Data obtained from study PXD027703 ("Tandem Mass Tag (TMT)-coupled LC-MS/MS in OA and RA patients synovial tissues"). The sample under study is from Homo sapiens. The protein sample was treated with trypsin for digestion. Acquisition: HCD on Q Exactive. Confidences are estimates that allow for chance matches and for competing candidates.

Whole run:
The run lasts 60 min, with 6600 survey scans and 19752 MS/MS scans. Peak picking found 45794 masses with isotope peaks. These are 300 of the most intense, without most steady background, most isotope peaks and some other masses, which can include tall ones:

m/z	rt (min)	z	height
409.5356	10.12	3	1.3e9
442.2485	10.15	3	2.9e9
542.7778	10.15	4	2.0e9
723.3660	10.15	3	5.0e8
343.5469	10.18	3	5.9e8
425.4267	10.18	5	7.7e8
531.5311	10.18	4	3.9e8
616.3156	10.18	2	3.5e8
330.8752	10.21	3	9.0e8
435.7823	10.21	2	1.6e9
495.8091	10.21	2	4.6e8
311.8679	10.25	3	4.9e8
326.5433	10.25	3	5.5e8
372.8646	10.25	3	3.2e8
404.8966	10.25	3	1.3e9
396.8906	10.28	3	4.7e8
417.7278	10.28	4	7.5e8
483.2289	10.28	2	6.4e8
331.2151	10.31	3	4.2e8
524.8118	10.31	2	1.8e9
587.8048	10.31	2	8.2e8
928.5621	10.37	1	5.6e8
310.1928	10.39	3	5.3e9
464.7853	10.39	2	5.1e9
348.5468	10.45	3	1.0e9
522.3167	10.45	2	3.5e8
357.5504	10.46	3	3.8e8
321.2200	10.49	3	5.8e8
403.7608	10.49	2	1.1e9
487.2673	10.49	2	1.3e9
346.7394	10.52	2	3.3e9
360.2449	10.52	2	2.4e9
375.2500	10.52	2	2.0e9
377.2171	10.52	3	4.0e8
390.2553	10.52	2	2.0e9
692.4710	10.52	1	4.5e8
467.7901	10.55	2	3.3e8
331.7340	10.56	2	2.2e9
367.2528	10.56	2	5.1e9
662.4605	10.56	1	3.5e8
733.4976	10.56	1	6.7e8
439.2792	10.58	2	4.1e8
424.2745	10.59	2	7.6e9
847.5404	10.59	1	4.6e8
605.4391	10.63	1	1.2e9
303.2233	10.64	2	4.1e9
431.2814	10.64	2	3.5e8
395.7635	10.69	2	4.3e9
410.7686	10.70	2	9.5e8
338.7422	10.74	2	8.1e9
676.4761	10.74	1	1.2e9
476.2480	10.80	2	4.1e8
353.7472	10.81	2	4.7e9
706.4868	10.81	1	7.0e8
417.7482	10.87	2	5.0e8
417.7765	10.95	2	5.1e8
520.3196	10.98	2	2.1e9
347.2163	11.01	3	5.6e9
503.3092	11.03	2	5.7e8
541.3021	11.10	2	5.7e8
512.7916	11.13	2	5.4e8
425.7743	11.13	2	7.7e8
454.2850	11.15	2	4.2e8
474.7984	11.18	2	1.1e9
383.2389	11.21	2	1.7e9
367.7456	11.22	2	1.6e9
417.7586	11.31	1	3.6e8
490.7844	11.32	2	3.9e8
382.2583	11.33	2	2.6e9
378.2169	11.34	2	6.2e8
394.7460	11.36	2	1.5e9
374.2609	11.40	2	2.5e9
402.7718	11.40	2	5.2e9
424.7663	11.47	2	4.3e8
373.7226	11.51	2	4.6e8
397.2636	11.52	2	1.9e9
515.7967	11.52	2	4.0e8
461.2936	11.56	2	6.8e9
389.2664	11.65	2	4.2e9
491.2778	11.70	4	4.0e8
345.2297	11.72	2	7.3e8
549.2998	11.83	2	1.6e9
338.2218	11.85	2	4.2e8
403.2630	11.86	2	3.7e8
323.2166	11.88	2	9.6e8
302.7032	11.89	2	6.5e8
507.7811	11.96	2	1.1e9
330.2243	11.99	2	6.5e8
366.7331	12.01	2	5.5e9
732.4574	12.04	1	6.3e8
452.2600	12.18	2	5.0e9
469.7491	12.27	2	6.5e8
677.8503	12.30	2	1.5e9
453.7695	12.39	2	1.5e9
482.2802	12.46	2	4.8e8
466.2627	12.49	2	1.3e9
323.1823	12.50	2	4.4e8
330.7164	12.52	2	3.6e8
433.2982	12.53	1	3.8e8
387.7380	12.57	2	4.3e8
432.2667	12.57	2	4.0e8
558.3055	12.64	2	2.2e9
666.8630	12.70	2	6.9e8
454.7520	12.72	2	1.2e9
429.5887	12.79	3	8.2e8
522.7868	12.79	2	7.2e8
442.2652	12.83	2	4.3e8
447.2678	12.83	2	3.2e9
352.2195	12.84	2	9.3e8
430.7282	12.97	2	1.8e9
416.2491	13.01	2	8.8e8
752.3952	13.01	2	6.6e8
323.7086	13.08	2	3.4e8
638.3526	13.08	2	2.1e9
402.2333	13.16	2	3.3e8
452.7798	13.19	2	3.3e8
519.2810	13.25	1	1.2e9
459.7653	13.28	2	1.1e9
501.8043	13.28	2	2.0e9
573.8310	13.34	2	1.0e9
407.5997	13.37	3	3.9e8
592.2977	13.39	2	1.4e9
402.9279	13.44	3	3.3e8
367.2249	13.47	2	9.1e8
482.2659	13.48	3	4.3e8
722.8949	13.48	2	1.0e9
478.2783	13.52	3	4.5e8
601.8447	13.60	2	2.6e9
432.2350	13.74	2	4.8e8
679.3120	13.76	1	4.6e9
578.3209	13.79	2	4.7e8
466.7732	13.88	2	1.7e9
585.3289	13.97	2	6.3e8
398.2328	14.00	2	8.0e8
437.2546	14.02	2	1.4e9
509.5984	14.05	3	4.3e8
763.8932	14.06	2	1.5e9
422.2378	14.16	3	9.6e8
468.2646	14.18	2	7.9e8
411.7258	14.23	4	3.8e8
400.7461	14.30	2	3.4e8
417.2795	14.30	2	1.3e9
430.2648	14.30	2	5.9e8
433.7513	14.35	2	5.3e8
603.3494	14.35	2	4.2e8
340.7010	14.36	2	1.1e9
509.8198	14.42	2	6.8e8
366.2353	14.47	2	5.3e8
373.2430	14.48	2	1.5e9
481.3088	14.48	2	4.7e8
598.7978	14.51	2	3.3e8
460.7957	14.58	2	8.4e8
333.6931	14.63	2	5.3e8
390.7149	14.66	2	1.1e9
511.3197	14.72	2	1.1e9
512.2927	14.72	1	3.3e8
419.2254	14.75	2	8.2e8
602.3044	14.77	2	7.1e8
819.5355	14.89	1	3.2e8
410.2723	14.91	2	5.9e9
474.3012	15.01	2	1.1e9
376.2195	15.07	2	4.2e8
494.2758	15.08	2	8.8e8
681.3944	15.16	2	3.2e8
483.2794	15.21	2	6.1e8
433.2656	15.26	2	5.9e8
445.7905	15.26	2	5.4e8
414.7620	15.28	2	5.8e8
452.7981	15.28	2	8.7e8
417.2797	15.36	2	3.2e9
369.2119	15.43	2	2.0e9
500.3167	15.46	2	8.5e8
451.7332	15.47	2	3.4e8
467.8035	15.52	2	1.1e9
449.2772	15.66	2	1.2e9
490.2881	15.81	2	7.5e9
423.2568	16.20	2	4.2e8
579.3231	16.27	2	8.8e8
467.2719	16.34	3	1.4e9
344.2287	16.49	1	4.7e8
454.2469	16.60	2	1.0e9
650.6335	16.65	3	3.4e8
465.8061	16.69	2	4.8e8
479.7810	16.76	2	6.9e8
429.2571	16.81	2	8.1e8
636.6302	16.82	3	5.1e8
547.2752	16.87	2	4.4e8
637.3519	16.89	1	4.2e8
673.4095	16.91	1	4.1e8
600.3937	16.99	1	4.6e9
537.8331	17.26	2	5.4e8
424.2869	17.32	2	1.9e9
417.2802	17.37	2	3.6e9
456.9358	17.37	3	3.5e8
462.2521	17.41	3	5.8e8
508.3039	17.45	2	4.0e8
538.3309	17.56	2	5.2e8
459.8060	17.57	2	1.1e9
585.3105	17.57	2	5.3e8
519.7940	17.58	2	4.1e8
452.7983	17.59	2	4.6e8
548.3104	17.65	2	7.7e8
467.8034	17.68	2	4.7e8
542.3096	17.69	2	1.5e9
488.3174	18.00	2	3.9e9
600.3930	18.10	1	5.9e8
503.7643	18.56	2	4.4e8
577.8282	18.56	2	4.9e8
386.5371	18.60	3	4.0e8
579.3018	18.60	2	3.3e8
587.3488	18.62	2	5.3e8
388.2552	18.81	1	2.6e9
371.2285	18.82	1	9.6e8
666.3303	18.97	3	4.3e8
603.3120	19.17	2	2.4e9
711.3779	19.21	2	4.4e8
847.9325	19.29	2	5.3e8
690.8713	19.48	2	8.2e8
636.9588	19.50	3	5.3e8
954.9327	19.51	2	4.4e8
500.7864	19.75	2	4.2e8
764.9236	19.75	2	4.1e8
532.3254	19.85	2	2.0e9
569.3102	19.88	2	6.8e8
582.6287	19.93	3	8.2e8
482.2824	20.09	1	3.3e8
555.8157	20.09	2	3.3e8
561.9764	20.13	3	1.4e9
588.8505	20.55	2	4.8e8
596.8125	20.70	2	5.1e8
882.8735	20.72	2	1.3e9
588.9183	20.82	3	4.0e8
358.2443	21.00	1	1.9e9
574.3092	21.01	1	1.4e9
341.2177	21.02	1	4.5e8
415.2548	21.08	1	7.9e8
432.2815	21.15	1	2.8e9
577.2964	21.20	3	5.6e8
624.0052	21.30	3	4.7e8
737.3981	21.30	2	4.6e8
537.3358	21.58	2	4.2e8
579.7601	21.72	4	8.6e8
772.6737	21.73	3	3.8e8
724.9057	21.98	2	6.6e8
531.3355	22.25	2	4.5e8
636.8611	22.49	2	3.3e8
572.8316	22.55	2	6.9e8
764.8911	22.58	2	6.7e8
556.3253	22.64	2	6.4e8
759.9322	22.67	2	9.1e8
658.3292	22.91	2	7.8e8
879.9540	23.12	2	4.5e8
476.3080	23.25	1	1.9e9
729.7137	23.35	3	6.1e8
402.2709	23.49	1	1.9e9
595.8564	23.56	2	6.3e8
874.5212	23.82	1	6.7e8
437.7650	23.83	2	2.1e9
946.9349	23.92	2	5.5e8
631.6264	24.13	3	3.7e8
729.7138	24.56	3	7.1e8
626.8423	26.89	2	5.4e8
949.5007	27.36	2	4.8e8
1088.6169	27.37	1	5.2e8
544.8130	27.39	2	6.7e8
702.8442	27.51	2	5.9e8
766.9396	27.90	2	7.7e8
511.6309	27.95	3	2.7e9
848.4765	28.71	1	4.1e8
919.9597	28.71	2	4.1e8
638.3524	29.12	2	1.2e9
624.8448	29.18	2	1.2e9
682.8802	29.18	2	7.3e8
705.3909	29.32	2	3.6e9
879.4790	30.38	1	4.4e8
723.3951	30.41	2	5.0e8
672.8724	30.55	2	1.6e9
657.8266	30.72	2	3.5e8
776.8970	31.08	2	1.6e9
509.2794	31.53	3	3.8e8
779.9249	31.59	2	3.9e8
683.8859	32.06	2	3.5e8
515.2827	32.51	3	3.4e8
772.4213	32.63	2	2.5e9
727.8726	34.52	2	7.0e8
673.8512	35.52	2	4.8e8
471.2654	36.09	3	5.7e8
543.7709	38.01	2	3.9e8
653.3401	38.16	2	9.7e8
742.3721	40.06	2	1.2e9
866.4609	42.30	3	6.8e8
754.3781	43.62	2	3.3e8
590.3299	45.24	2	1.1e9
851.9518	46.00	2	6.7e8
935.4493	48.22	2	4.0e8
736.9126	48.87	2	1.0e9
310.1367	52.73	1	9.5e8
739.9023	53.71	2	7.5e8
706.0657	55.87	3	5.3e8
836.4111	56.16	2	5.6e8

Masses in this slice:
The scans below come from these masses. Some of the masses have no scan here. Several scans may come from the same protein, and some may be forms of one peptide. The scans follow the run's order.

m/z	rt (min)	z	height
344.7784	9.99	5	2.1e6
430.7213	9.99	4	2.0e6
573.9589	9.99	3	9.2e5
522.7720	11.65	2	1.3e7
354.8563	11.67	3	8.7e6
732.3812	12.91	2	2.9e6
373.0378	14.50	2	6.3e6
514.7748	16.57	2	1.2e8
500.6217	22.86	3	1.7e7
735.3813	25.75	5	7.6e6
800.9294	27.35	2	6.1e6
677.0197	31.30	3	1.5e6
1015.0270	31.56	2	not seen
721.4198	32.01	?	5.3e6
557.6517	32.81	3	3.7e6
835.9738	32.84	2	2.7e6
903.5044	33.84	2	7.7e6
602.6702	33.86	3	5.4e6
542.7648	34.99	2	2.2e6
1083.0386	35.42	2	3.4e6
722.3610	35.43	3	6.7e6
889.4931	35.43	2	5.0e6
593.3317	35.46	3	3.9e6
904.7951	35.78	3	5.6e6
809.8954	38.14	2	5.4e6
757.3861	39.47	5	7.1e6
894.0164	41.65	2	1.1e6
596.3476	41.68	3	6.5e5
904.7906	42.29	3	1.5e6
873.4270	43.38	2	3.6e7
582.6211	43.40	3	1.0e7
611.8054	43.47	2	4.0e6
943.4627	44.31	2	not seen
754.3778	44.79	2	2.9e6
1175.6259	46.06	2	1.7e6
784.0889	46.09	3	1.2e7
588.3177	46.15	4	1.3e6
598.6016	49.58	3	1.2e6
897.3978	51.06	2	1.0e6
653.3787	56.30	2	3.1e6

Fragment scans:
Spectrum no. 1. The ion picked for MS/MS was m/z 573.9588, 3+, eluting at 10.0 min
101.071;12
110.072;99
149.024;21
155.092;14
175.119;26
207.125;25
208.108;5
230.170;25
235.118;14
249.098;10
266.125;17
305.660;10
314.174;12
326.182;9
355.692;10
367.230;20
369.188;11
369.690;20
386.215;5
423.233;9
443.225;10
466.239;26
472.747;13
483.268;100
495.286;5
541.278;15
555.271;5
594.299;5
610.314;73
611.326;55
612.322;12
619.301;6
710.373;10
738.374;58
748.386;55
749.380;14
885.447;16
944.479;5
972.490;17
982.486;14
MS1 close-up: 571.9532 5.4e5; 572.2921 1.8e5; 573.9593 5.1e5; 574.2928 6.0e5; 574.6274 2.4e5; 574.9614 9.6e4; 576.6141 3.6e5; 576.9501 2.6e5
Fragment annotation:
imm Q	101.071
imm H	110.072
y1	175.119
internal PH-CO	207.125
intact tag	230.170
internal PH	235.118
internal HQ	266.125
b3++	305.660
b1	367.230
y3-NH3	369.188
b4++	369.690
y3	386.215
y7++	443.225
y4-NH3	466.239
y4	483.268
b2	495.286
b7++	555.271
y5-NH3	594.299
b3	610.314
y5	611.326
b8++	619.301
a4	710.373
b4	738.374
y6	748.386
y7	885.447
b6	972.490
y8	982.486
Match: (tmt)-HQDQPHHQPPNR [99%]
Protein: E3 ubiquitin ligase TRAF3IP2 (TRAF3IP2, O43734)

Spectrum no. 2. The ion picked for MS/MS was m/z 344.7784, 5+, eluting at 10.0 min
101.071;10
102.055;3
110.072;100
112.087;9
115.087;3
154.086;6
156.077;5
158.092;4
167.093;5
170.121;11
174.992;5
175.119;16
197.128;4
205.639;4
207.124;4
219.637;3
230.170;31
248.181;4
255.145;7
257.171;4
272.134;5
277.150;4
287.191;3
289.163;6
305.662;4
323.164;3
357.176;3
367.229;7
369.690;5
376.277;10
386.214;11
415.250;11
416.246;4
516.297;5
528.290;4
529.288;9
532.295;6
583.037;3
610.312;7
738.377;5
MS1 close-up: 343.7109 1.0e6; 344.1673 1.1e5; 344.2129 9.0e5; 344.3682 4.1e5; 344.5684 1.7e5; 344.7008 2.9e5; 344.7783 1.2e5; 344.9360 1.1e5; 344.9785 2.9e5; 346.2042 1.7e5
Same neutral mass as scan 1, in a different charge state and at about the same time. The peaks in common include scan 1's b1, b3, b3++, b4, b4++, y1 and y3.
Fragment annotation:
imm Q	101.071
imm H	110.072
imm R-NH3	112.087
y1-NH3	158.092
y1	175.119
intact tag	230.170
y2-NH3	272.134
y2	289.163
b3++	305.662
b1	367.229
b4++	369.690
y3	386.214
b3	610.312
b4	738.377
Match: (tmt)-HQDQPHHQPPNR [99%]
Protein: E3 ubiquitin ligase TRAF3IP2 (TRAF3IP2, O43734)

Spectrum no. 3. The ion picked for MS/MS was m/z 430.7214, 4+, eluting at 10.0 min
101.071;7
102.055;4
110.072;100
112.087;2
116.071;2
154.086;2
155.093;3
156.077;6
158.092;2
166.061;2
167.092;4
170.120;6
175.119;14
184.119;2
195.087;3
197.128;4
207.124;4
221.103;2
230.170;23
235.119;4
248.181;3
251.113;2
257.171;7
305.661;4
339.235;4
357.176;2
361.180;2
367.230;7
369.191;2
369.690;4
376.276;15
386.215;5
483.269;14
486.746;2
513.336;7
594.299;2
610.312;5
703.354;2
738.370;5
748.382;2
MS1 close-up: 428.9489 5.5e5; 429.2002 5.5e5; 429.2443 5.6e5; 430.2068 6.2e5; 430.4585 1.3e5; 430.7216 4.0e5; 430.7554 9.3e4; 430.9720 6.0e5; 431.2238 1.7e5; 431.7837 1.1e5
The same neutral mass as scan 2, at another charge and at about the same time. Recurring here: that scan's b1, b3, b3++, b4, b4++, y1 and y3.
Fragment annotation:
imm Q	101.071
imm H	110.072
imm R-NH3	112.087
y1-NH3	158.092
y1	175.119
b1++	184.119
internal PH-CO	207.124
intact tag	230.170
internal PH	235.119
b3++	305.661
a1	339.235
b4-NH3++	361.180
b1	367.230
y3-NH3	369.191
b4++	369.690
y3	386.215
y4	483.269
b6++	486.746
y5-NH3	594.299
b3	610.312
b4	738.370
y6	748.382
Match: (tmt)-HQDQPHHQPPNR [99%]
Protein: E3 ubiquitin ligase TRAF3IP2 (TRAF3IP2, O43734)

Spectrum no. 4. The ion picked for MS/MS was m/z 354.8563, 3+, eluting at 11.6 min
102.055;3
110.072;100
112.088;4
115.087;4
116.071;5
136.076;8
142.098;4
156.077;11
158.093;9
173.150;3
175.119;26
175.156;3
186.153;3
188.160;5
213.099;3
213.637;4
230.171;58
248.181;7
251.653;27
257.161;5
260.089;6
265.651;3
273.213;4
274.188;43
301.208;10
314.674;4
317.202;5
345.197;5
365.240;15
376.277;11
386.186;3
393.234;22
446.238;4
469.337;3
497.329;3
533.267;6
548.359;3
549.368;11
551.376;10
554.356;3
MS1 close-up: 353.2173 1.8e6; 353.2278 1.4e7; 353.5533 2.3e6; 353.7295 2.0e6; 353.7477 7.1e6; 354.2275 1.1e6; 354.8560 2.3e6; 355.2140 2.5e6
Fragment annotation:
imm H	110.072
imm R-NH3	112.088
imm Y	136.076
y1-NH3	158.093
y1	175.119
intact tag	230.171
y2-NH3	257.161
internal SGD	260.089
b2++	265.651
y2	274.188
a1	365.240
b5-H2O++	386.186
b1	393.234
y4	446.238
y5	533.267
Match: (tmt)-YHSGDVR [99%]
Protein: Prostaglandin F2 receptor negative regulator (PTGFRN, Q9P2B2)

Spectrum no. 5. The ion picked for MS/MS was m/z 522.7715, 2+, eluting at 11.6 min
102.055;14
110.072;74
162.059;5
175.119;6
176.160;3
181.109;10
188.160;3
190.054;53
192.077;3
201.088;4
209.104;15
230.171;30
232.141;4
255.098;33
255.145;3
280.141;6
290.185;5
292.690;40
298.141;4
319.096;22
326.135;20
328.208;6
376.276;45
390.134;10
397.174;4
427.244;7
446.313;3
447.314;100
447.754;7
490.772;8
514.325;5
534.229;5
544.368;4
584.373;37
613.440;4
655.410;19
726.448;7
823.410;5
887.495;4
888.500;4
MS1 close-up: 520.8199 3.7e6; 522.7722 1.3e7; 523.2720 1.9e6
Fragment annotation:
imm E	102.055
imm H	110.072
a1	162.059
internal AH-CO	181.109
b1	190.054
internal EA	201.088
internal AH	209.104
intact tag	230.171
b2-CH4SO	255.098
internal AAH	280.141
b2	319.096
b6-H2O++	326.135
y4++	328.208
y1	376.276
b3	390.134
b4-CH4SO	397.174
y2	447.314
p-CH4SO++	490.772
b5-CH4SO	534.229
y3	584.373
y4	655.410
y5	726.448
Match: (ac)-M(ox)EAAHAK(tmt) [99%]
Protein: Sarcoplasmic/endoplasmic reticulum calcium ATPase 1 (ATP2A1, O14983)

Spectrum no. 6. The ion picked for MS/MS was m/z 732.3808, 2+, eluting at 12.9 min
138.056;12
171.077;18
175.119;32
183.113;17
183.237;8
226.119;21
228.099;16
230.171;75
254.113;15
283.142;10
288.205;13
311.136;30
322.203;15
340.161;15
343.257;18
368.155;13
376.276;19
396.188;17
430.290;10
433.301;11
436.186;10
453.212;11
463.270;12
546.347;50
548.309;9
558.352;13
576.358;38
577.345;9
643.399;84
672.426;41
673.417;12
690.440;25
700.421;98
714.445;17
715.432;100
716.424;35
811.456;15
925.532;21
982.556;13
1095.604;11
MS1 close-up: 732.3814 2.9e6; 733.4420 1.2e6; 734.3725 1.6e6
Fragment annotation: -
Match: not identified

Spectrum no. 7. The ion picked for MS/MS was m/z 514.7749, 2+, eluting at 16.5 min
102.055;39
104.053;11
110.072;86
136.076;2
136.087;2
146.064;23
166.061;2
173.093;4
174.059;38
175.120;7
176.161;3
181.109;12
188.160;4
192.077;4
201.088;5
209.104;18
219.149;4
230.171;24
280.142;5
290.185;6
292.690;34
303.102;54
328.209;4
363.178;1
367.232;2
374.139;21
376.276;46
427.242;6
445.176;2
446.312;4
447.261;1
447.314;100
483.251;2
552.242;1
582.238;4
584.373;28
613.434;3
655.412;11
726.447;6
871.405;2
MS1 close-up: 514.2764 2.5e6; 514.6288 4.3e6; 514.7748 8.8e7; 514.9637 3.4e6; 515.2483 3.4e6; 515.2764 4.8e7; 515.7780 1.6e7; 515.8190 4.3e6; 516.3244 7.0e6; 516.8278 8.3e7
Relative to scan 5, this peptide measures about 15.99 Da lighter. Recurring here: scan 5's y1, y2, y3, y4, y4++ and y5. Shifted by that mass: that scan's b1 to 174.059, b2 to 303.102, b3 to 374.139.
Fragment annotation:
imm E	102.055
imm M	104.053
imm H	110.072
a1	146.064
internal EA-CO	173.093
b1	174.059
internal AH-CO	181.109
internal EA	201.088
internal AH	209.104
intact tag	230.171
internal AAH	280.142
b2	303.102
y4++	328.209
b3	374.139
y1	376.276
b4	445.176
y2	447.314
b5	582.238
y3	584.373
y4	655.412
y5	726.447
Match: (ac)-MEAAHAK(tmt) [99%]
Protein: Sarcoplasmic/endoplasmic reticulum calcium ATPase 1 (ATP2A1, O14983)

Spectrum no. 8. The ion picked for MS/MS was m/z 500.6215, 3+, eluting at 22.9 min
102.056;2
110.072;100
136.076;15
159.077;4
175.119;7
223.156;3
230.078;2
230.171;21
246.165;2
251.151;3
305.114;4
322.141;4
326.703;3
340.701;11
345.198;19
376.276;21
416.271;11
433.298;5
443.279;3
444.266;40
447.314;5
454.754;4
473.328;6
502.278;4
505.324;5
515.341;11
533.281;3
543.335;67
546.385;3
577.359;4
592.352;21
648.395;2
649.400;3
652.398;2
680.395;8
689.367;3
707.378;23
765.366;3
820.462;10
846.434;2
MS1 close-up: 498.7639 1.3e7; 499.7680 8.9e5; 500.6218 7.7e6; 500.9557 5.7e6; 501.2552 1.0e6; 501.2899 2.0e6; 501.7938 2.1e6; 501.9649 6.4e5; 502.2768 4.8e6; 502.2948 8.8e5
Fragment annotation:
imm E	102.056
imm H	110.072
internal HL-CO	223.156
intact tag	230.171
internal HL	251.151
b4++	340.701
b1	345.198
y1	376.276
a2	416.271
b2	444.266
b6++	454.754
y2	505.324
a3	515.341
b3	543.335
y3	592.352
a4	652.398
b4	680.395
y4-H2O	689.367
y4	707.378
y5	820.462
Match: (tmt)-DVVHLDSEK(tmt) [99%]
Protein: Protein disulfide-isomerase A5 (PDIA5, Q14554)

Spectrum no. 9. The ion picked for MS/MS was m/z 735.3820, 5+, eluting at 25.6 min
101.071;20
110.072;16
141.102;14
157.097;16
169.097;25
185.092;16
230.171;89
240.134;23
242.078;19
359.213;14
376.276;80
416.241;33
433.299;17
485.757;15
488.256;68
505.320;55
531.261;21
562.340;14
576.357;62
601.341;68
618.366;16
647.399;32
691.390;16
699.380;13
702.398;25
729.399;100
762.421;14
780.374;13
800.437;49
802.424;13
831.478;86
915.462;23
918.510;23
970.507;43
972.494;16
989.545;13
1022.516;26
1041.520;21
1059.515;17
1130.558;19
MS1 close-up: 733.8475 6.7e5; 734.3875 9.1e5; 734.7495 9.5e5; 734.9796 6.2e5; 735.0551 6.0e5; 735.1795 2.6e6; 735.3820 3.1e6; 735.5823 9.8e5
Fragment annotation: -
Match: unknown

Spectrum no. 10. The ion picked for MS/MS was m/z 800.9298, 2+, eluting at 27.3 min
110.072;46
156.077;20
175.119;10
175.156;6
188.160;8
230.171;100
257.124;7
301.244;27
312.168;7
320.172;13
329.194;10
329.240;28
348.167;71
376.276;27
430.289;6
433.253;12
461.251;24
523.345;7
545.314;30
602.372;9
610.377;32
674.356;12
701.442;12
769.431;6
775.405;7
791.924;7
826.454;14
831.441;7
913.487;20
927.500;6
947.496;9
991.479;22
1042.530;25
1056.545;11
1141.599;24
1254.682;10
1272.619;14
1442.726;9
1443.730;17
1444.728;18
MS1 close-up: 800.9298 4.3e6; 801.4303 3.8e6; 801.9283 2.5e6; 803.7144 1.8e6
Fragment annotation:
intact tag	230.171
a1	301.244
b1	329.240
y1	376.276
b2	430.289
y2	523.345
b3	545.314
y3	610.377
b4	674.356
b5	775.405
p-H2O++	791.924
y5	826.454
y6	927.500
b7	991.479
y7	1056.545
y9	1272.619
Match: (tmt)-VTDETTDSFK(tmt) [99%]
Protein: Collagen alpha-1(XII) chain (COL12A1, Q99715)

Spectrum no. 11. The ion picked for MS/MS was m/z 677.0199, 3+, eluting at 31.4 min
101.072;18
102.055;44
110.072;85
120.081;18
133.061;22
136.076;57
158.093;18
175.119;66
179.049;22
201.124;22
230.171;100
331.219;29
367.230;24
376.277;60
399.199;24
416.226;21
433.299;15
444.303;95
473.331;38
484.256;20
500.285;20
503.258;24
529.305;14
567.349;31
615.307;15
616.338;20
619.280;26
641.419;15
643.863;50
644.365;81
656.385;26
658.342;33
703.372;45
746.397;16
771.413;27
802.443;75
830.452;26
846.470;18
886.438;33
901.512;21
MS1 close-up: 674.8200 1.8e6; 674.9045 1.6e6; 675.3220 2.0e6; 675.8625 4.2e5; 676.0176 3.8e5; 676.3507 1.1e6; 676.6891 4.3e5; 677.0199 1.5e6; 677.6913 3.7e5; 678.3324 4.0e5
Fragment annotation:
imm Q	101.072
y1-NH3	158.093
y1	175.119
intact tag	230.171
b1	331.219
y4-NH3	399.199
y4	416.226
b2	444.303
y5	503.258
y6	616.338
b4	656.385
y7	703.372
b5	771.413
y8	802.443
b6	886.438
y9	901.512
Match: (tmt)-TIPDDDNQVVSLSPGSR [99%]
Protein: Laminin subunit beta-1 (LAMB1, P07942)

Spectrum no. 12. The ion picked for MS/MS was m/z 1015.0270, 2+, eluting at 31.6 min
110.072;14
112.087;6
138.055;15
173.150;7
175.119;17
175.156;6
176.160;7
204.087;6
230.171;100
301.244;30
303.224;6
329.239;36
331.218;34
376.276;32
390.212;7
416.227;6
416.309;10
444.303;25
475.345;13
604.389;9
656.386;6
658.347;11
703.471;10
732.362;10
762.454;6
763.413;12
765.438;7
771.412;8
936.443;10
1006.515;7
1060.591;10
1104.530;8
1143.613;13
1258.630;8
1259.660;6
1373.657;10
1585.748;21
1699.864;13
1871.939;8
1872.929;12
The same neutral mass as scan 11, at another charge and at about the same time. Shared peaks include scan 11's b1, b2, b4, b5, y1 and y4.
Fragment annotation:
imm R-NH3	112.087
y1	175.119
intact tag	230.171
a1	303.224
b1	331.218
y4	416.227
a2	416.309
b2	444.303
b4	656.386
b5	771.412
p-NH3++	1006.515
y11	1143.613
y12	1258.630
y13	1373.657
y15	1585.748
Match: (tmt)-TIPDDDNQVVSLSPGSR [90%]
Protein: Laminin subunit beta-1 (LAMB1, P07942)

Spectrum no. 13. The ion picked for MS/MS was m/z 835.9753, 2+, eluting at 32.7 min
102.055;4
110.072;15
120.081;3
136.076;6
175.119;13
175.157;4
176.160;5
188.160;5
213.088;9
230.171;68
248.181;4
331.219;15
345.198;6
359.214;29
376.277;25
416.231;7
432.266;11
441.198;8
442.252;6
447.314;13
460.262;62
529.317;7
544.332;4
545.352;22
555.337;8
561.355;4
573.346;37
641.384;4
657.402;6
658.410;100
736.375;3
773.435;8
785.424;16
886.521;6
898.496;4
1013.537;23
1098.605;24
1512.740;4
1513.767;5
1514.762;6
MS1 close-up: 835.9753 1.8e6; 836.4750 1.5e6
Fragment annotation:
imm E	102.055
internal PD	213.088
intact tag	230.171
a1	331.219
b1	359.214
y1	376.277
a2	432.266
internal PDID	441.198
b2-H2O	442.252
y2	447.314
b2	460.262
y3-NH3	544.332
a3	545.352
b3-H2O	555.337
y3	561.355
b3	573.346
y4-NH3	641.384
y4	658.410
y5	773.435
b5	785.424
y6	886.521
b7	1013.537
y8	1098.605
Match: (tmt)-ETIPDIDPNAK(tmt) [99%]
Protein: Coatomer subunit alpha (COPA, P53621)

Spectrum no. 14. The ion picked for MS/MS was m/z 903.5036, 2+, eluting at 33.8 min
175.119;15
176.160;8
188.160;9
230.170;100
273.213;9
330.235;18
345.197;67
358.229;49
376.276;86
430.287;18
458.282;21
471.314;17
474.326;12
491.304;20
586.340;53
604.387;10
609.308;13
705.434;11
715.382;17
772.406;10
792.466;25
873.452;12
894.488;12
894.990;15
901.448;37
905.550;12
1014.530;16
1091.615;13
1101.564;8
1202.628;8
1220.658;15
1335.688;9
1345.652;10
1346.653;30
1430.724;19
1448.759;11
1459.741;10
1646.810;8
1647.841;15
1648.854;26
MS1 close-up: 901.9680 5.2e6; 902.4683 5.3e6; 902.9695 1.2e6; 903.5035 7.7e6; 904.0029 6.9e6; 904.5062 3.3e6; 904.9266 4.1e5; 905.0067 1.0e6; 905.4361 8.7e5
Fragment annotation:
intact tag	230.170
a1	330.235
b1	358.229
y1	376.276
b2	471.314
y2	491.304
b3	586.340
y3	604.387
y4	705.434
b4	715.382
b5	772.406
y5	792.466
a6	873.452
p-H2O++	894.488
p-NH3++	894.990
b6	901.448
y6	905.550
b7	1014.530
y8	1091.615
b8	1101.564
y9	1220.658
y10	1335.688
b11	1430.724
y11	1448.759
Match: (tmt)-QLDEGEISTIDK(tmt) [99%]
Protein: Prolyl 4-hydroxylase subunit alpha-1 (P4HA1, P13674)

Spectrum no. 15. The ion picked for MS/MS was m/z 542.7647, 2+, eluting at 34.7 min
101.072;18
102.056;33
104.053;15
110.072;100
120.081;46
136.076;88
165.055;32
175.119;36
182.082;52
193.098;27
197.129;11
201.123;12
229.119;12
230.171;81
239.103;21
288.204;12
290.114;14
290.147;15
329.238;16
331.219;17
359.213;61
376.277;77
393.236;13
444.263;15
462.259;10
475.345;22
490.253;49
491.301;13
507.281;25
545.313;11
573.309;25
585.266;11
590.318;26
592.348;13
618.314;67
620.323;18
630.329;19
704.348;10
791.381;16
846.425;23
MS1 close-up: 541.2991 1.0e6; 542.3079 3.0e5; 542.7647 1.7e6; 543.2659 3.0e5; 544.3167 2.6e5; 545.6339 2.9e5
Fragment annotation: -
Match: no peptide assigned

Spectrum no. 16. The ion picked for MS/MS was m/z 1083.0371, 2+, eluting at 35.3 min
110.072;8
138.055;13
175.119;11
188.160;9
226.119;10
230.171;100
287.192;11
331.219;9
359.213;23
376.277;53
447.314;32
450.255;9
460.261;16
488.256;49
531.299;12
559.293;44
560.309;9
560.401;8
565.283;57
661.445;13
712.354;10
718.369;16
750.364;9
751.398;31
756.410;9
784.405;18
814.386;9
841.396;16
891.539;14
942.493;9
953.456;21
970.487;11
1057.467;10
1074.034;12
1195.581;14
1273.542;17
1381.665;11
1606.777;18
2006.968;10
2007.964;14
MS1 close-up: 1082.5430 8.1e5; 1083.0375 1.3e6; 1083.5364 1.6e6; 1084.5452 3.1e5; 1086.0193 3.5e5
Fragment annotation:
internal PQ	226.119
intact tag	230.171
a1	331.219
b1	359.213
y1	376.277
a2	460.261
b2	488.256
a3	531.299
b3	559.293
y4	751.398
a5	756.410
b5	784.405
a6	942.493
y6	953.456
b6	970.487
p-H2O++	1074.034
y8	1195.581
y9	1381.665
y11	1606.777
Match: (tmt)-EEAPQWLESDSC(cam)QK(tmt) [98%]
Protein: WD repeat and FYVE domain-containing protein 1 (WDFY1, Q8IWB7)

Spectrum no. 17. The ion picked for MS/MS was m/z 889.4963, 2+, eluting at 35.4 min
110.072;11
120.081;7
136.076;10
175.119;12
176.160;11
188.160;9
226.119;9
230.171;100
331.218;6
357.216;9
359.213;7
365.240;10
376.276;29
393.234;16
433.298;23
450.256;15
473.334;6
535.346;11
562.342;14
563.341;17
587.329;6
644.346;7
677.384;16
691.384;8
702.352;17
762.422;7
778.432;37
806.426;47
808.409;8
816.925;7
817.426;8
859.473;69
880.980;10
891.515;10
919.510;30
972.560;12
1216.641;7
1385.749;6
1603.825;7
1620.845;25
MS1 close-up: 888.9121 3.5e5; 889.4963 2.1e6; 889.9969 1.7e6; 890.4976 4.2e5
Fragment annotation:
imm Y	136.076
intact tag	230.171
a1	365.240
y1	376.276
b1	393.234
y2	433.298
b2	450.256
a3	535.346
y3	562.342
b3	563.341
b4	677.384
y4	691.384
y5	762.422
a5	778.432
b5	806.426
y6	859.473
p-NH3++	880.980
a6	891.515
b6	919.510
y7	972.560
b9	1216.641
y11	1385.749
Match: (tmt)-YGLNELPAEEGK(tmt) [99%]
Protein: Sarcoplasmic/endoplasmic reticulum calcium ATPase 1 (ATP2A1, O14983)

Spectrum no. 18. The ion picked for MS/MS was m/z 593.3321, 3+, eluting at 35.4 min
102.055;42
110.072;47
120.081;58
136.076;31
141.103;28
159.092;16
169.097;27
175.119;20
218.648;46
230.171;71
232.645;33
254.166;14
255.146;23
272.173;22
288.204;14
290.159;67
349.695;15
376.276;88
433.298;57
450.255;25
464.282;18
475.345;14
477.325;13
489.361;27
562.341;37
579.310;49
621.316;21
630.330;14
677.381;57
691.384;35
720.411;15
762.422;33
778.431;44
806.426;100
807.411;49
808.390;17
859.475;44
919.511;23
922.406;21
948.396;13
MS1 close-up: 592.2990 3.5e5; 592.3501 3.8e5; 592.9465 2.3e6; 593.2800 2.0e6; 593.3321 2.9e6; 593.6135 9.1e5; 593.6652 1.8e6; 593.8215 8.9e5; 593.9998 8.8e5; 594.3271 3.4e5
The same neutral mass as scan 17, at another charge and at about the same time. Recurring here: that scan's b5, b6, y1, y2, y3, y4, y5 and y6.
Fragment annotation:
imm E	102.055
imm Y	136.076
intact tag	230.171
y1	376.276
y2	433.298
b2	450.255
y3	562.341
b4	677.381
y4	691.384
y5	762.422
a5	778.431
b5	806.426
y6	859.475
b6	919.511
Match: (tmt)-YGLNELPAEEGK(tmt) [99%]
Protein: Sarcoplasmic/endoplasmic reticulum calcium ATPase 1 (ATP2A1, O14983)

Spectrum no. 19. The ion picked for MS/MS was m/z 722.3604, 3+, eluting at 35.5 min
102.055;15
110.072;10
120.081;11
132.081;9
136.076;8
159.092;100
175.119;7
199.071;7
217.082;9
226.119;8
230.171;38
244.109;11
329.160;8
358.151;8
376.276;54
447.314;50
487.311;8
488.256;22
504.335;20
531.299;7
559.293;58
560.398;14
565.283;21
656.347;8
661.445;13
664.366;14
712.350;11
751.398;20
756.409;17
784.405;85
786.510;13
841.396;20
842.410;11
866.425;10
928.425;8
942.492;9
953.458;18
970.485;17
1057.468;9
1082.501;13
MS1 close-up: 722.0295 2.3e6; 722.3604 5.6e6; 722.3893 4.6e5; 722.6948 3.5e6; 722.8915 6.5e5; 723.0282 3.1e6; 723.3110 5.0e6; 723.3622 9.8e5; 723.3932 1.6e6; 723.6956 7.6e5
The same neutral mass as scan 16, at another charge and at about the same time. Shared peaks include that scan's b2, b3, b5, b6, y1, y4 and y6.
Fragment annotation:
imm E	102.055
imm W	159.092
internal ES-H2O	199.071
internal ES	217.082
internal PQ	226.119
intact tag	230.171
y1	376.276
y2-NH3	487.311
b2	488.256
y2	504.335
a3	531.299
b3	559.293
b4	656.347
y3	664.366
y4	751.398
a5	756.409
b5	784.405
y5	866.425
a6	942.492
y6	953.458
b6	970.485
y7	1082.501
Match: (tmt)-EEAPQWLESDSC(cam)QK(tmt) [99%]
Protein: WD repeat and FYVE domain-containing protein 1 (WDFY1, Q8IWB7)

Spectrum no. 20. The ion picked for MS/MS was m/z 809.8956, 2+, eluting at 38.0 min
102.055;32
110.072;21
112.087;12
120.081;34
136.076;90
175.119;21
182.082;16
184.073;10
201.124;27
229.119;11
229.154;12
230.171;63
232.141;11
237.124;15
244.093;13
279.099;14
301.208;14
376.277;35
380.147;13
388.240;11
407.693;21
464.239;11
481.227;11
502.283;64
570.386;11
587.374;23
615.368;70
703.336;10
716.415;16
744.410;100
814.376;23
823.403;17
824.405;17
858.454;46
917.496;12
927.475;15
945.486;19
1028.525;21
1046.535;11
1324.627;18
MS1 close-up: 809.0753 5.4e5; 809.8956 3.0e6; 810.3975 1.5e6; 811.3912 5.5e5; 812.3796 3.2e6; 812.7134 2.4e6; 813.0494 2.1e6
Fragment annotation:
imm E	102.055
imm Y	136.076
y1	182.082
internal DL-CO	201.124
internal DL	229.119
intact tag	230.171
internal EN	244.093
internal YD	279.099
b1	301.208
internal TYD	380.147
b2	388.240
b3	502.283
a4	587.374
b4	615.368
a5	716.415
b5	744.410
b6	858.454
a7	917.496
b7-H2O	927.475
b7	945.486
b8-H2O	1028.525
b8	1046.535
b10	1324.627
Match: (tmt)-ASNLENSTYDLY [99%]
Protein: Coatomer subunit alpha (COPA, P53621)

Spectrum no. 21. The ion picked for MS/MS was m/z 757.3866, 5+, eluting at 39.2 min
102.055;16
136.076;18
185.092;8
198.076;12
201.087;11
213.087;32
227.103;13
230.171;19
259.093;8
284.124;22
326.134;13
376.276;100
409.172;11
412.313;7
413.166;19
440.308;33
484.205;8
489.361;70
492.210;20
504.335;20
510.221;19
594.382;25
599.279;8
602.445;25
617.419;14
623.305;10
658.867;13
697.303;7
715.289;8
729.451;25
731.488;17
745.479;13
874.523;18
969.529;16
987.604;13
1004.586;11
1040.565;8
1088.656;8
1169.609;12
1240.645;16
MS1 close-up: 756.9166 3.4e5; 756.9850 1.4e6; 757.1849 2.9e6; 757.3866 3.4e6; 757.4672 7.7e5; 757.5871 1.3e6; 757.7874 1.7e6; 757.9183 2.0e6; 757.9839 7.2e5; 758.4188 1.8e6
Fragment annotation: -
Match: not identified

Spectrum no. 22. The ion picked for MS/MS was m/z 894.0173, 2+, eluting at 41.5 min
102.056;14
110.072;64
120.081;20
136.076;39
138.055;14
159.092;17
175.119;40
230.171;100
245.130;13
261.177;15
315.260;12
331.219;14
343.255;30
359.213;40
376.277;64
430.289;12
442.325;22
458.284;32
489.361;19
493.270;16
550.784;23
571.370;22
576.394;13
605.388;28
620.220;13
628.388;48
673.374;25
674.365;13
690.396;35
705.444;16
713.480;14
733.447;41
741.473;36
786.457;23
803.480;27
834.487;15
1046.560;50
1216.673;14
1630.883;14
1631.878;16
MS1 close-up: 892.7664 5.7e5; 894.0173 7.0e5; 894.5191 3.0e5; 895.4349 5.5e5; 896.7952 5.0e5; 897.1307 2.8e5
Fragment annotation:
imm E	102.056
intact tag	230.171
a1	331.219
b1	359.213
y1	376.277
a2	430.289
b2	458.284
y2	489.361
b3	571.370
y3	576.394
b4	628.388
y4	705.444
a5	713.480
b5	741.473
y5	834.487
y7	1046.560
y9	1216.673
Match: (tmt)-EVLGLPDEESIK(tmt) [99%]
Protein: ABC-type organic anion transporter ABCA8 (ABCA8, O94911)

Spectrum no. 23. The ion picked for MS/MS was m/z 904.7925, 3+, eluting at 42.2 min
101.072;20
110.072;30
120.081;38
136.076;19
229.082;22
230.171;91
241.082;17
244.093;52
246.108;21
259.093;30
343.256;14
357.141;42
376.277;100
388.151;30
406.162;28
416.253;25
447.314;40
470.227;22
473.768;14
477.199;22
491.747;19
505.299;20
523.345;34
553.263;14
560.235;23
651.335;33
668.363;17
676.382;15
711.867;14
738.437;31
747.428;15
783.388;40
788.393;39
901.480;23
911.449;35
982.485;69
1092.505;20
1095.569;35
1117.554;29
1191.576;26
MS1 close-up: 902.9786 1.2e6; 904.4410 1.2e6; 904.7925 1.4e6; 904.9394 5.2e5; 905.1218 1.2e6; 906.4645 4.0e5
Fragment annotation:
imm Q	101.072
imm F	120.081
imm Y	136.076
intact tag	230.171
internal DQ	244.093
y1	376.277
y2	447.314
b2	505.299
b3-NH3	651.335
b3	668.363
y4	676.382
y5	747.428
b4	783.388
b5	911.449
b6	982.485
y8	1092.505
b7	1095.569
y9	1191.576
Match: (tmt)-QFYDQALQQAVVDDDANN(deam)AK(tmt) [85%] / (tmt)-QFYDQALQQAVVDDDAN(deam)NAK(tmt) [15%]
Protein: CD81 antigen (CD81, P60033)

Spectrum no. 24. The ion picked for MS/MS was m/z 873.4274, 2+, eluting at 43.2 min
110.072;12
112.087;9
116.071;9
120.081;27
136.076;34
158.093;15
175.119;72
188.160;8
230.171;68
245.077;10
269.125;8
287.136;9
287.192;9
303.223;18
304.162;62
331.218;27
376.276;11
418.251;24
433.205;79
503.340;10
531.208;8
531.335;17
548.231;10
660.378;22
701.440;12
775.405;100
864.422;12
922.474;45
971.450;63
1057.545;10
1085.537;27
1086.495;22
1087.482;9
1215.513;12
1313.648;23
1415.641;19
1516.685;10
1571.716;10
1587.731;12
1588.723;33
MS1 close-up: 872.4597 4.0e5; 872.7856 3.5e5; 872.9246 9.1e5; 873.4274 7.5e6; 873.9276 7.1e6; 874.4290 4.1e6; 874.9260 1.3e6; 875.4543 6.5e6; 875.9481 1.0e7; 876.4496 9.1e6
Fragment annotation:
imm R-NH3	112.087
imm F	120.081
imm Y	136.076
y1-NH3	158.093
y1	175.119
intact tag	230.171
internal ED	245.077
y2-NH3	287.136
a1	303.223
y2	304.162
b1	331.218
b2	418.251
y3	433.205
a3	503.340
y4-NH3	531.208
b3	531.335
y4	548.231
b4	660.378
b5	775.405
p-H2O++	864.422
b6	922.474
y7	971.450
a7	1057.545
b7	1085.537
y9	1215.513
b9	1313.648
y11	1415.641
Match: (tmt)-TSLEDFYLDEER [99%]
Protein: Pigment epithelium-derived factor (SERPINF1, P36955)

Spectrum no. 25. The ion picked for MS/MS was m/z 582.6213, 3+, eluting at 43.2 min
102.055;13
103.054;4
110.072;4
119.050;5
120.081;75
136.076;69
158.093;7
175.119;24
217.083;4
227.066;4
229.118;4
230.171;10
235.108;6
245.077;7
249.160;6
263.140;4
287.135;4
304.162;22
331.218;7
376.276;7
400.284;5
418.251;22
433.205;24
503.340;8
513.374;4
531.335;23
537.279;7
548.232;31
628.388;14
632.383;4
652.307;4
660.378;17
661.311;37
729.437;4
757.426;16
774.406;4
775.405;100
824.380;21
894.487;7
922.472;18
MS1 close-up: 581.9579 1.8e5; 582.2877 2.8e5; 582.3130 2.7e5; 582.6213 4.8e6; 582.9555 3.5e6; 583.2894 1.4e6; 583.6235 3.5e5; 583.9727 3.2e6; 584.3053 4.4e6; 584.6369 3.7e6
Same neutral mass as scan 24, in a different charge state and at about the same time. Recurring here: that scan's b3, b4, b5, b6, y1, y2, y3 and y4.
Fragment annotation:
imm E	102.055
imm F	120.081
imm Y	136.076
y1-NH3	158.093
y1	175.119
internal ED-CO	217.083
internal ED-H2O	227.066
internal LD	229.118
intact tag	230.171
internal ED	245.077
y2-NH3	287.135
y2	304.162
b1	331.218
b2	418.251
y3	433.205
a3	503.340
b3	531.335
y4	548.232
a4	632.383
b4	660.378
y5	661.311
b5	775.405
y6	824.380
b6	922.472
Match: (tmt)-TSLEDFYLDEER [99%]
Protein: Pigment epithelium-derived factor (SERPINF1, P36955)

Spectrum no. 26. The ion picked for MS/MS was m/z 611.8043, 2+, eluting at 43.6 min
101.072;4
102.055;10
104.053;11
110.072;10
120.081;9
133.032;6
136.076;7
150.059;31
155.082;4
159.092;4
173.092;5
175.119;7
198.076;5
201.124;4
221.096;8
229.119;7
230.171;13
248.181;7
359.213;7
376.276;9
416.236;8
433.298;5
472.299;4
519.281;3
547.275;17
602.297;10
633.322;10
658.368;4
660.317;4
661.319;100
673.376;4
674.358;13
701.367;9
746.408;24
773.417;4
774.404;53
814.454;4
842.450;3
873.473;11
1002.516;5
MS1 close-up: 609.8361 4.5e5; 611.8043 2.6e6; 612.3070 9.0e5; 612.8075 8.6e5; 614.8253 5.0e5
Fragment annotation:
imm E	102.055
imm M	104.053
y1	150.059
internal VE-CO	201.124
y2	221.096
internal VE	229.119
intact tag	230.171
b1	359.213
b2	416.236
a3	519.281
b3	547.275
a4	633.322
b4	661.319
a5	746.408
b5	774.404
b6	873.473
b7	1002.516
Match: (tmt)-EGMNIVEAM [99%]
Protein: Peptidyl-prolyl cis-trans isomerase A (PPIA, P62937)

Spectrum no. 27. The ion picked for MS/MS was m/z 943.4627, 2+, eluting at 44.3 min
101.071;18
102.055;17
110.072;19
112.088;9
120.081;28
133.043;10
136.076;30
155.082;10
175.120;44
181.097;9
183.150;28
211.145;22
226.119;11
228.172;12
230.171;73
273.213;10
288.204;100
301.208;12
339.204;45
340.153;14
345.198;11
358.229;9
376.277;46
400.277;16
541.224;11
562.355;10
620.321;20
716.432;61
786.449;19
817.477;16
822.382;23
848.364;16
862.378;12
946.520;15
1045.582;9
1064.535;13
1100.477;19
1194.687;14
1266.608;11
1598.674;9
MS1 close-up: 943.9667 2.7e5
Fragment annotation:
imm Q	101.071
imm R-NH3	112.088
imm F	120.081
imm Y	136.076
y1	175.120
intact tag	230.171
a1	273.213
y2	288.204
b1	301.208
b2	358.229
b4	620.321
y7	786.449
b6	822.382
y9	1064.535
b8	1100.477
y11	1266.608
Match: (tmt)-AGFDSDYDQALADIR [99%]
Protein: DNA mismatch repair protein Msh6 (MSH6, P52701)

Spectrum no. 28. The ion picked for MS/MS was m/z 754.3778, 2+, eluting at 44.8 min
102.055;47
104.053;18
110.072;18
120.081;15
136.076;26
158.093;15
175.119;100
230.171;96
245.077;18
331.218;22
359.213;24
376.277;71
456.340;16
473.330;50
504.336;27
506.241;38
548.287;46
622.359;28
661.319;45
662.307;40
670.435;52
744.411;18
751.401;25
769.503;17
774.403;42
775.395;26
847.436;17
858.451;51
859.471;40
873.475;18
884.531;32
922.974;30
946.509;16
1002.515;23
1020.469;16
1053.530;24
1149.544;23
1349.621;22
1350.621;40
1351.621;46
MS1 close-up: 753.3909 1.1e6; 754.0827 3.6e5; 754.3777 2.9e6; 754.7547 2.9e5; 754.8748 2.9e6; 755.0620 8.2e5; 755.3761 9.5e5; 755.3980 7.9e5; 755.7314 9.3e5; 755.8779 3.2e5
Relative to scan 26, this peptide measures about 285.15 Da heavier. Shared peaks include that scan's b1, b4, b5, b6 and b7. Moved by the same mass: that scan's y2 to 506.241 (y4 here).
Fragment annotation:
imm E	102.055
imm M	104.053
y1-NH3	158.093
y1	175.119
intact tag	230.171
a1	331.218
b1	359.213
y4	506.241
b4	661.319
b5	774.403
y7	847.436
b6	873.475
b7	1002.515
y10	1149.544
Match: (tmt)-EGMNIVEAMER [99%]
Protein: Peptidyl-prolyl cis-trans isomerase A (PPIA, P62937)

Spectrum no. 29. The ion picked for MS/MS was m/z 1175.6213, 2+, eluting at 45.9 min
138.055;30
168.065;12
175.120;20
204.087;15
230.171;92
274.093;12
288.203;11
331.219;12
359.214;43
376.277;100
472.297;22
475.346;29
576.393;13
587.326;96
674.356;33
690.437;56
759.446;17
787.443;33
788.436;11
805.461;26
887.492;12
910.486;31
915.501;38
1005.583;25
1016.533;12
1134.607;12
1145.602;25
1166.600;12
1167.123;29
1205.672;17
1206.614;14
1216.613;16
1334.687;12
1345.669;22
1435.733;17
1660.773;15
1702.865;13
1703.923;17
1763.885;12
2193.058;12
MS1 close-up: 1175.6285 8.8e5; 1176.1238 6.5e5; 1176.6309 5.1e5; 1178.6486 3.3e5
Fragment annotation:
intact tag	230.171
a1	331.219
b1	359.214
y1	376.277
b2	472.297
y2	475.346
y3	576.393
b3	587.326
b4	674.356
y4	690.437
a5	759.446
b5	787.443
y5-NH3	788.436
y5	805.461
b6	915.501
y7	1005.583
b7	1016.533
y8	1134.607
b8	1145.602
p-NH3++	1167.123
y9	1205.672
b9	1216.613
y10	1334.687
b10	1345.669
y11	1435.733
Match: (tmt)-ELDSLQTEAESLDNTVK(tmt) [99%]
Protein: Laminin subunit beta-1 (LAMB1, P07942)

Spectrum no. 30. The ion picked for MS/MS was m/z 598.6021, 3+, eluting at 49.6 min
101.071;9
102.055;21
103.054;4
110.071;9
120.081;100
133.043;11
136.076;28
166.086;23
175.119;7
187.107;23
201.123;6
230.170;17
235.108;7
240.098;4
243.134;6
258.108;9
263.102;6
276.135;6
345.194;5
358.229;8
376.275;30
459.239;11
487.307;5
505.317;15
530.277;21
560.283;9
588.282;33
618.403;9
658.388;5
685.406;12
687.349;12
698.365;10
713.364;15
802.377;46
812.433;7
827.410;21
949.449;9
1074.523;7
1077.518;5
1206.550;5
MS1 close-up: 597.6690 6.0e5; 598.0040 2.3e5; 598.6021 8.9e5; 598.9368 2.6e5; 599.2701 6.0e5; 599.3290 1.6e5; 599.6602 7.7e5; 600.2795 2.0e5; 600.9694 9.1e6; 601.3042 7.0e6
Fragment annotation:
imm Q	101.071
imm E	102.055
imm F	120.081
imm C(cam)	133.043
imm Y	136.076
y1	166.086
intact tag	230.170
internal DF-CO	235.108
internal QE-H2O	240.098
internal QE	258.108
internal DF	263.102
internal FQ	276.135
b1	345.194
b2	459.239
a3	560.283
b3	588.282
b4	687.349
b5	802.377
b6	949.449
b8	1206.550
Match: (tmt)-DNEVDFQEYC(cam)VF [99%]
Protein: Protein S100-A4 (S100A4, P26447)

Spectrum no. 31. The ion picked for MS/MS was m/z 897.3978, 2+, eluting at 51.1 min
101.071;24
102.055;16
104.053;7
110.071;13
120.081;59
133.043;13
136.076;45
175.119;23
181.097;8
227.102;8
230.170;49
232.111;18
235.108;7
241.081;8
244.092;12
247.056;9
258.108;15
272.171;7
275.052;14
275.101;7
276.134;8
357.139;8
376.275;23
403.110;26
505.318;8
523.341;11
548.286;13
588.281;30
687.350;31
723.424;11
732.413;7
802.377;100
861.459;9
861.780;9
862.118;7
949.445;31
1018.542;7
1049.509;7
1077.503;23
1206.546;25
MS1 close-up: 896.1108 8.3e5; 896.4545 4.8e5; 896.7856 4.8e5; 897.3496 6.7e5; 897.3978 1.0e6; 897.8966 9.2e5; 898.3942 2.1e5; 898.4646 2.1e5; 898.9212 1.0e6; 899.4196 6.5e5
The same neutral mass as scan 30, in a different charge state. Shared peaks include that scan's b3, b4, b5, b6 and b8.
Fragment annotation:
imm Q	101.071
imm E	102.055
imm F	120.081
imm C(cam)	133.043
imm Y	136.076
intact tag	230.170
internal NE	244.092
internal QE	258.108
internal FQ	276.134
b3	588.281
b4	687.350
b5	802.377
b6	949.445
a7	1049.509
b7	1077.503
b8	1206.546
Match: (tmt)-DNEVDFQEYC(cam)VF [99%]
Protein: Protein S100-A4 (S100A4, P26447)

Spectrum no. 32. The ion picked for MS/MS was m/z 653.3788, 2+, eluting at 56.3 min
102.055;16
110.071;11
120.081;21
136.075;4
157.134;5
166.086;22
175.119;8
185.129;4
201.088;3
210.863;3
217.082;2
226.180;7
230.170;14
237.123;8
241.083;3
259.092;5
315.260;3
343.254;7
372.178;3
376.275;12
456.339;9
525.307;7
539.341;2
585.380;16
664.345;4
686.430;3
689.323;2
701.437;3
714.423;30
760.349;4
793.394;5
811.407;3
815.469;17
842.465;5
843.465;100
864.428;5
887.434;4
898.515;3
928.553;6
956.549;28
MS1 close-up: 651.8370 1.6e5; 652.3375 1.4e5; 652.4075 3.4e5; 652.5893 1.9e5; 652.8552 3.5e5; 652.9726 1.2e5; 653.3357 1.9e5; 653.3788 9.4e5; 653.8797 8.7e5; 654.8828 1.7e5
Fragment annotation:
imm E	102.055
imm F	120.081
internal IA-CO	157.134
y1	166.086
internal IA	185.129
intact tag	230.170
y2	237.123
internal EE-H2O	241.083
internal EE	259.092
a1	315.260
b1	343.254
internal LEE	372.178
b2	456.339
b3	585.380
a4	686.430
b4	714.423
a5	815.469
b5	843.465
a6	928.553
b6	956.549
Match: (tmt)-LLEEEIIAF [99%]
Protein: Septin-10 (SEPTIN10, Q9P0V9)

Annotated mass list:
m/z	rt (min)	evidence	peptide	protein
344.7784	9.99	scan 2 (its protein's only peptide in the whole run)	(tmt)-HQDQPHHQPPNR	TRAF3IP2 (rests on one peptide)
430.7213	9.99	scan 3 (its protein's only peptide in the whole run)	(tmt)-HQDQPHHQPPNR	TRAF3IP2 (rests on one peptide)
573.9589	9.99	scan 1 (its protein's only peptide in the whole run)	(tmt)-HQDQPHHQPPNR	TRAF3IP2 (rests on one peptide)
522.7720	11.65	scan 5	(ac)-M(ox)EAAHAK(tmt)	ATP2A1
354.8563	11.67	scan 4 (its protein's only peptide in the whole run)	(tmt)-YHSGDVR	PTGFRN (rests on one peptide)
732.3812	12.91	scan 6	unknown	-
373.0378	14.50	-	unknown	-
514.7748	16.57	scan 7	(ac)-MEAAHAK(tmt)	ATP2A1
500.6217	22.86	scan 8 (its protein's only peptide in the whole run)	(tmt)-DVVHLDSEK(tmt)	PDIA5 (rests on one peptide)
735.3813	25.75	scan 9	unknown	-
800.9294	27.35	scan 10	(tmt)-VTDETTDSFK(tmt)	COL12A1
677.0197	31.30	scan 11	(tmt)-TIPDDDNQVVSLSPGSR	LAMB1
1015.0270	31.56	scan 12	(tmt)-TIPDDDNQVVSLSPGSR	LAMB1
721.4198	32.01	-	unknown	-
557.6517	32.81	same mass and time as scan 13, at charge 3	(tmt)-ETIPDIDPNAK(tmt)	COPA
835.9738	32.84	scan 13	(tmt)-ETIPDIDPNAK(tmt)	COPA
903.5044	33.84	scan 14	(tmt)-QLDEGEISTIDK(tmt)	P4HA1
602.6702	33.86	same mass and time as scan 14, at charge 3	(tmt)-QLDEGEISTIDK(tmt)	P4HA1
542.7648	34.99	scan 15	unknown	-
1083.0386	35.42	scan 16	(tmt)-EEAPQWLESDSC(cam)QK(tmt)	WDFY1
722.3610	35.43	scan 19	(tmt)-EEAPQWLESDSC(cam)QK(tmt)	WDFY1
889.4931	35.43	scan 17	(tmt)-YGLNELPAEEGK(tmt)	ATP2A1
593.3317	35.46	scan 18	(tmt)-YGLNELPAEEGK(tmt)	ATP2A1
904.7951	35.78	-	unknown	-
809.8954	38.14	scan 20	(tmt)-ASNLENSTYDLY	COPA
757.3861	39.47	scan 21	unknown	-
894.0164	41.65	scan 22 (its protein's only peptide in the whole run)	(tmt)-EVLGLPDEESIK(tmt)	ABCA8 (rests on one peptide)
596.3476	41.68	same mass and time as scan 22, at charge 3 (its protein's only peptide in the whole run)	(tmt)-EVLGLPDEESIK(tmt)	ABCA8 (rests on one peptide)
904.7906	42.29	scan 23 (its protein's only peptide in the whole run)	(tmt)-QFYDQALQQAVVDDDANN(deam)AK(tmt) (site uncertain)	CD81 (rests on one peptide)
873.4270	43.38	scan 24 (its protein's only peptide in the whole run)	(tmt)-TSLEDFYLDEER	SERPINF1 (rests on one peptide)
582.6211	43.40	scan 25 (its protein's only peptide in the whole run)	(tmt)-TSLEDFYLDEER	SERPINF1 (rests on one peptide)
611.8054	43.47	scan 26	(tmt)-EGMNIVEAM	PPIA
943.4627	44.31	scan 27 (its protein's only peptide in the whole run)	(tmt)-AGFDSDYDQALADIR	MSH6 (rests on one peptide)
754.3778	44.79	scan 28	(tmt)-EGMNIVEAMER	PPIA
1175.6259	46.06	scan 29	(tmt)-ELDSLQTEAESLDNTVK(tmt)	LAMB1
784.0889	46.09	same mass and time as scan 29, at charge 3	(tmt)-ELDSLQTEAESLDNTVK(tmt)	LAMB1
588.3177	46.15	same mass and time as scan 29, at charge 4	(tmt)-ELDSLQTEAESLDNTVK(tmt)	LAMB1
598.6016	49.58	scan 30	(tmt)-DNEVDFQEYC(cam)VF	S100A4
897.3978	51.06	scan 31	(tmt)-DNEVDFQEYC(cam)VF	S100A4
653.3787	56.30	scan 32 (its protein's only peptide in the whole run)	(tmt)-LLEEEIIAF	SEPTIN10 (rests on one peptide)

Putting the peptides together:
- Scans 5, 7, 17 and 18: 2 peptides of Sarcoplasmic/endoplasmic reticulum calcium ATPase 1 (ATP2A1, O14983). These scans cover residues 1-7 and 36-47 of its 1001 residues.
- Scans 11, 12 and 29: 2 peptides of Laminin subunit beta-1 (LAMB1, P07942). These scans cover residues 646-662 and 1284-1300 of its 1786 residues.
- Scans 13 and 20: 2 peptides of Coatomer subunit alpha (COPA, P53621). These scans cover residues 383-394 and 783-793 of its 1224 residues.
- Scans 26 and 28: 2 peptides of Peptidyl-prolyl cis-trans isomerase A (PPIA, P62937). These scans cover residues 134-144 of its 165 residues.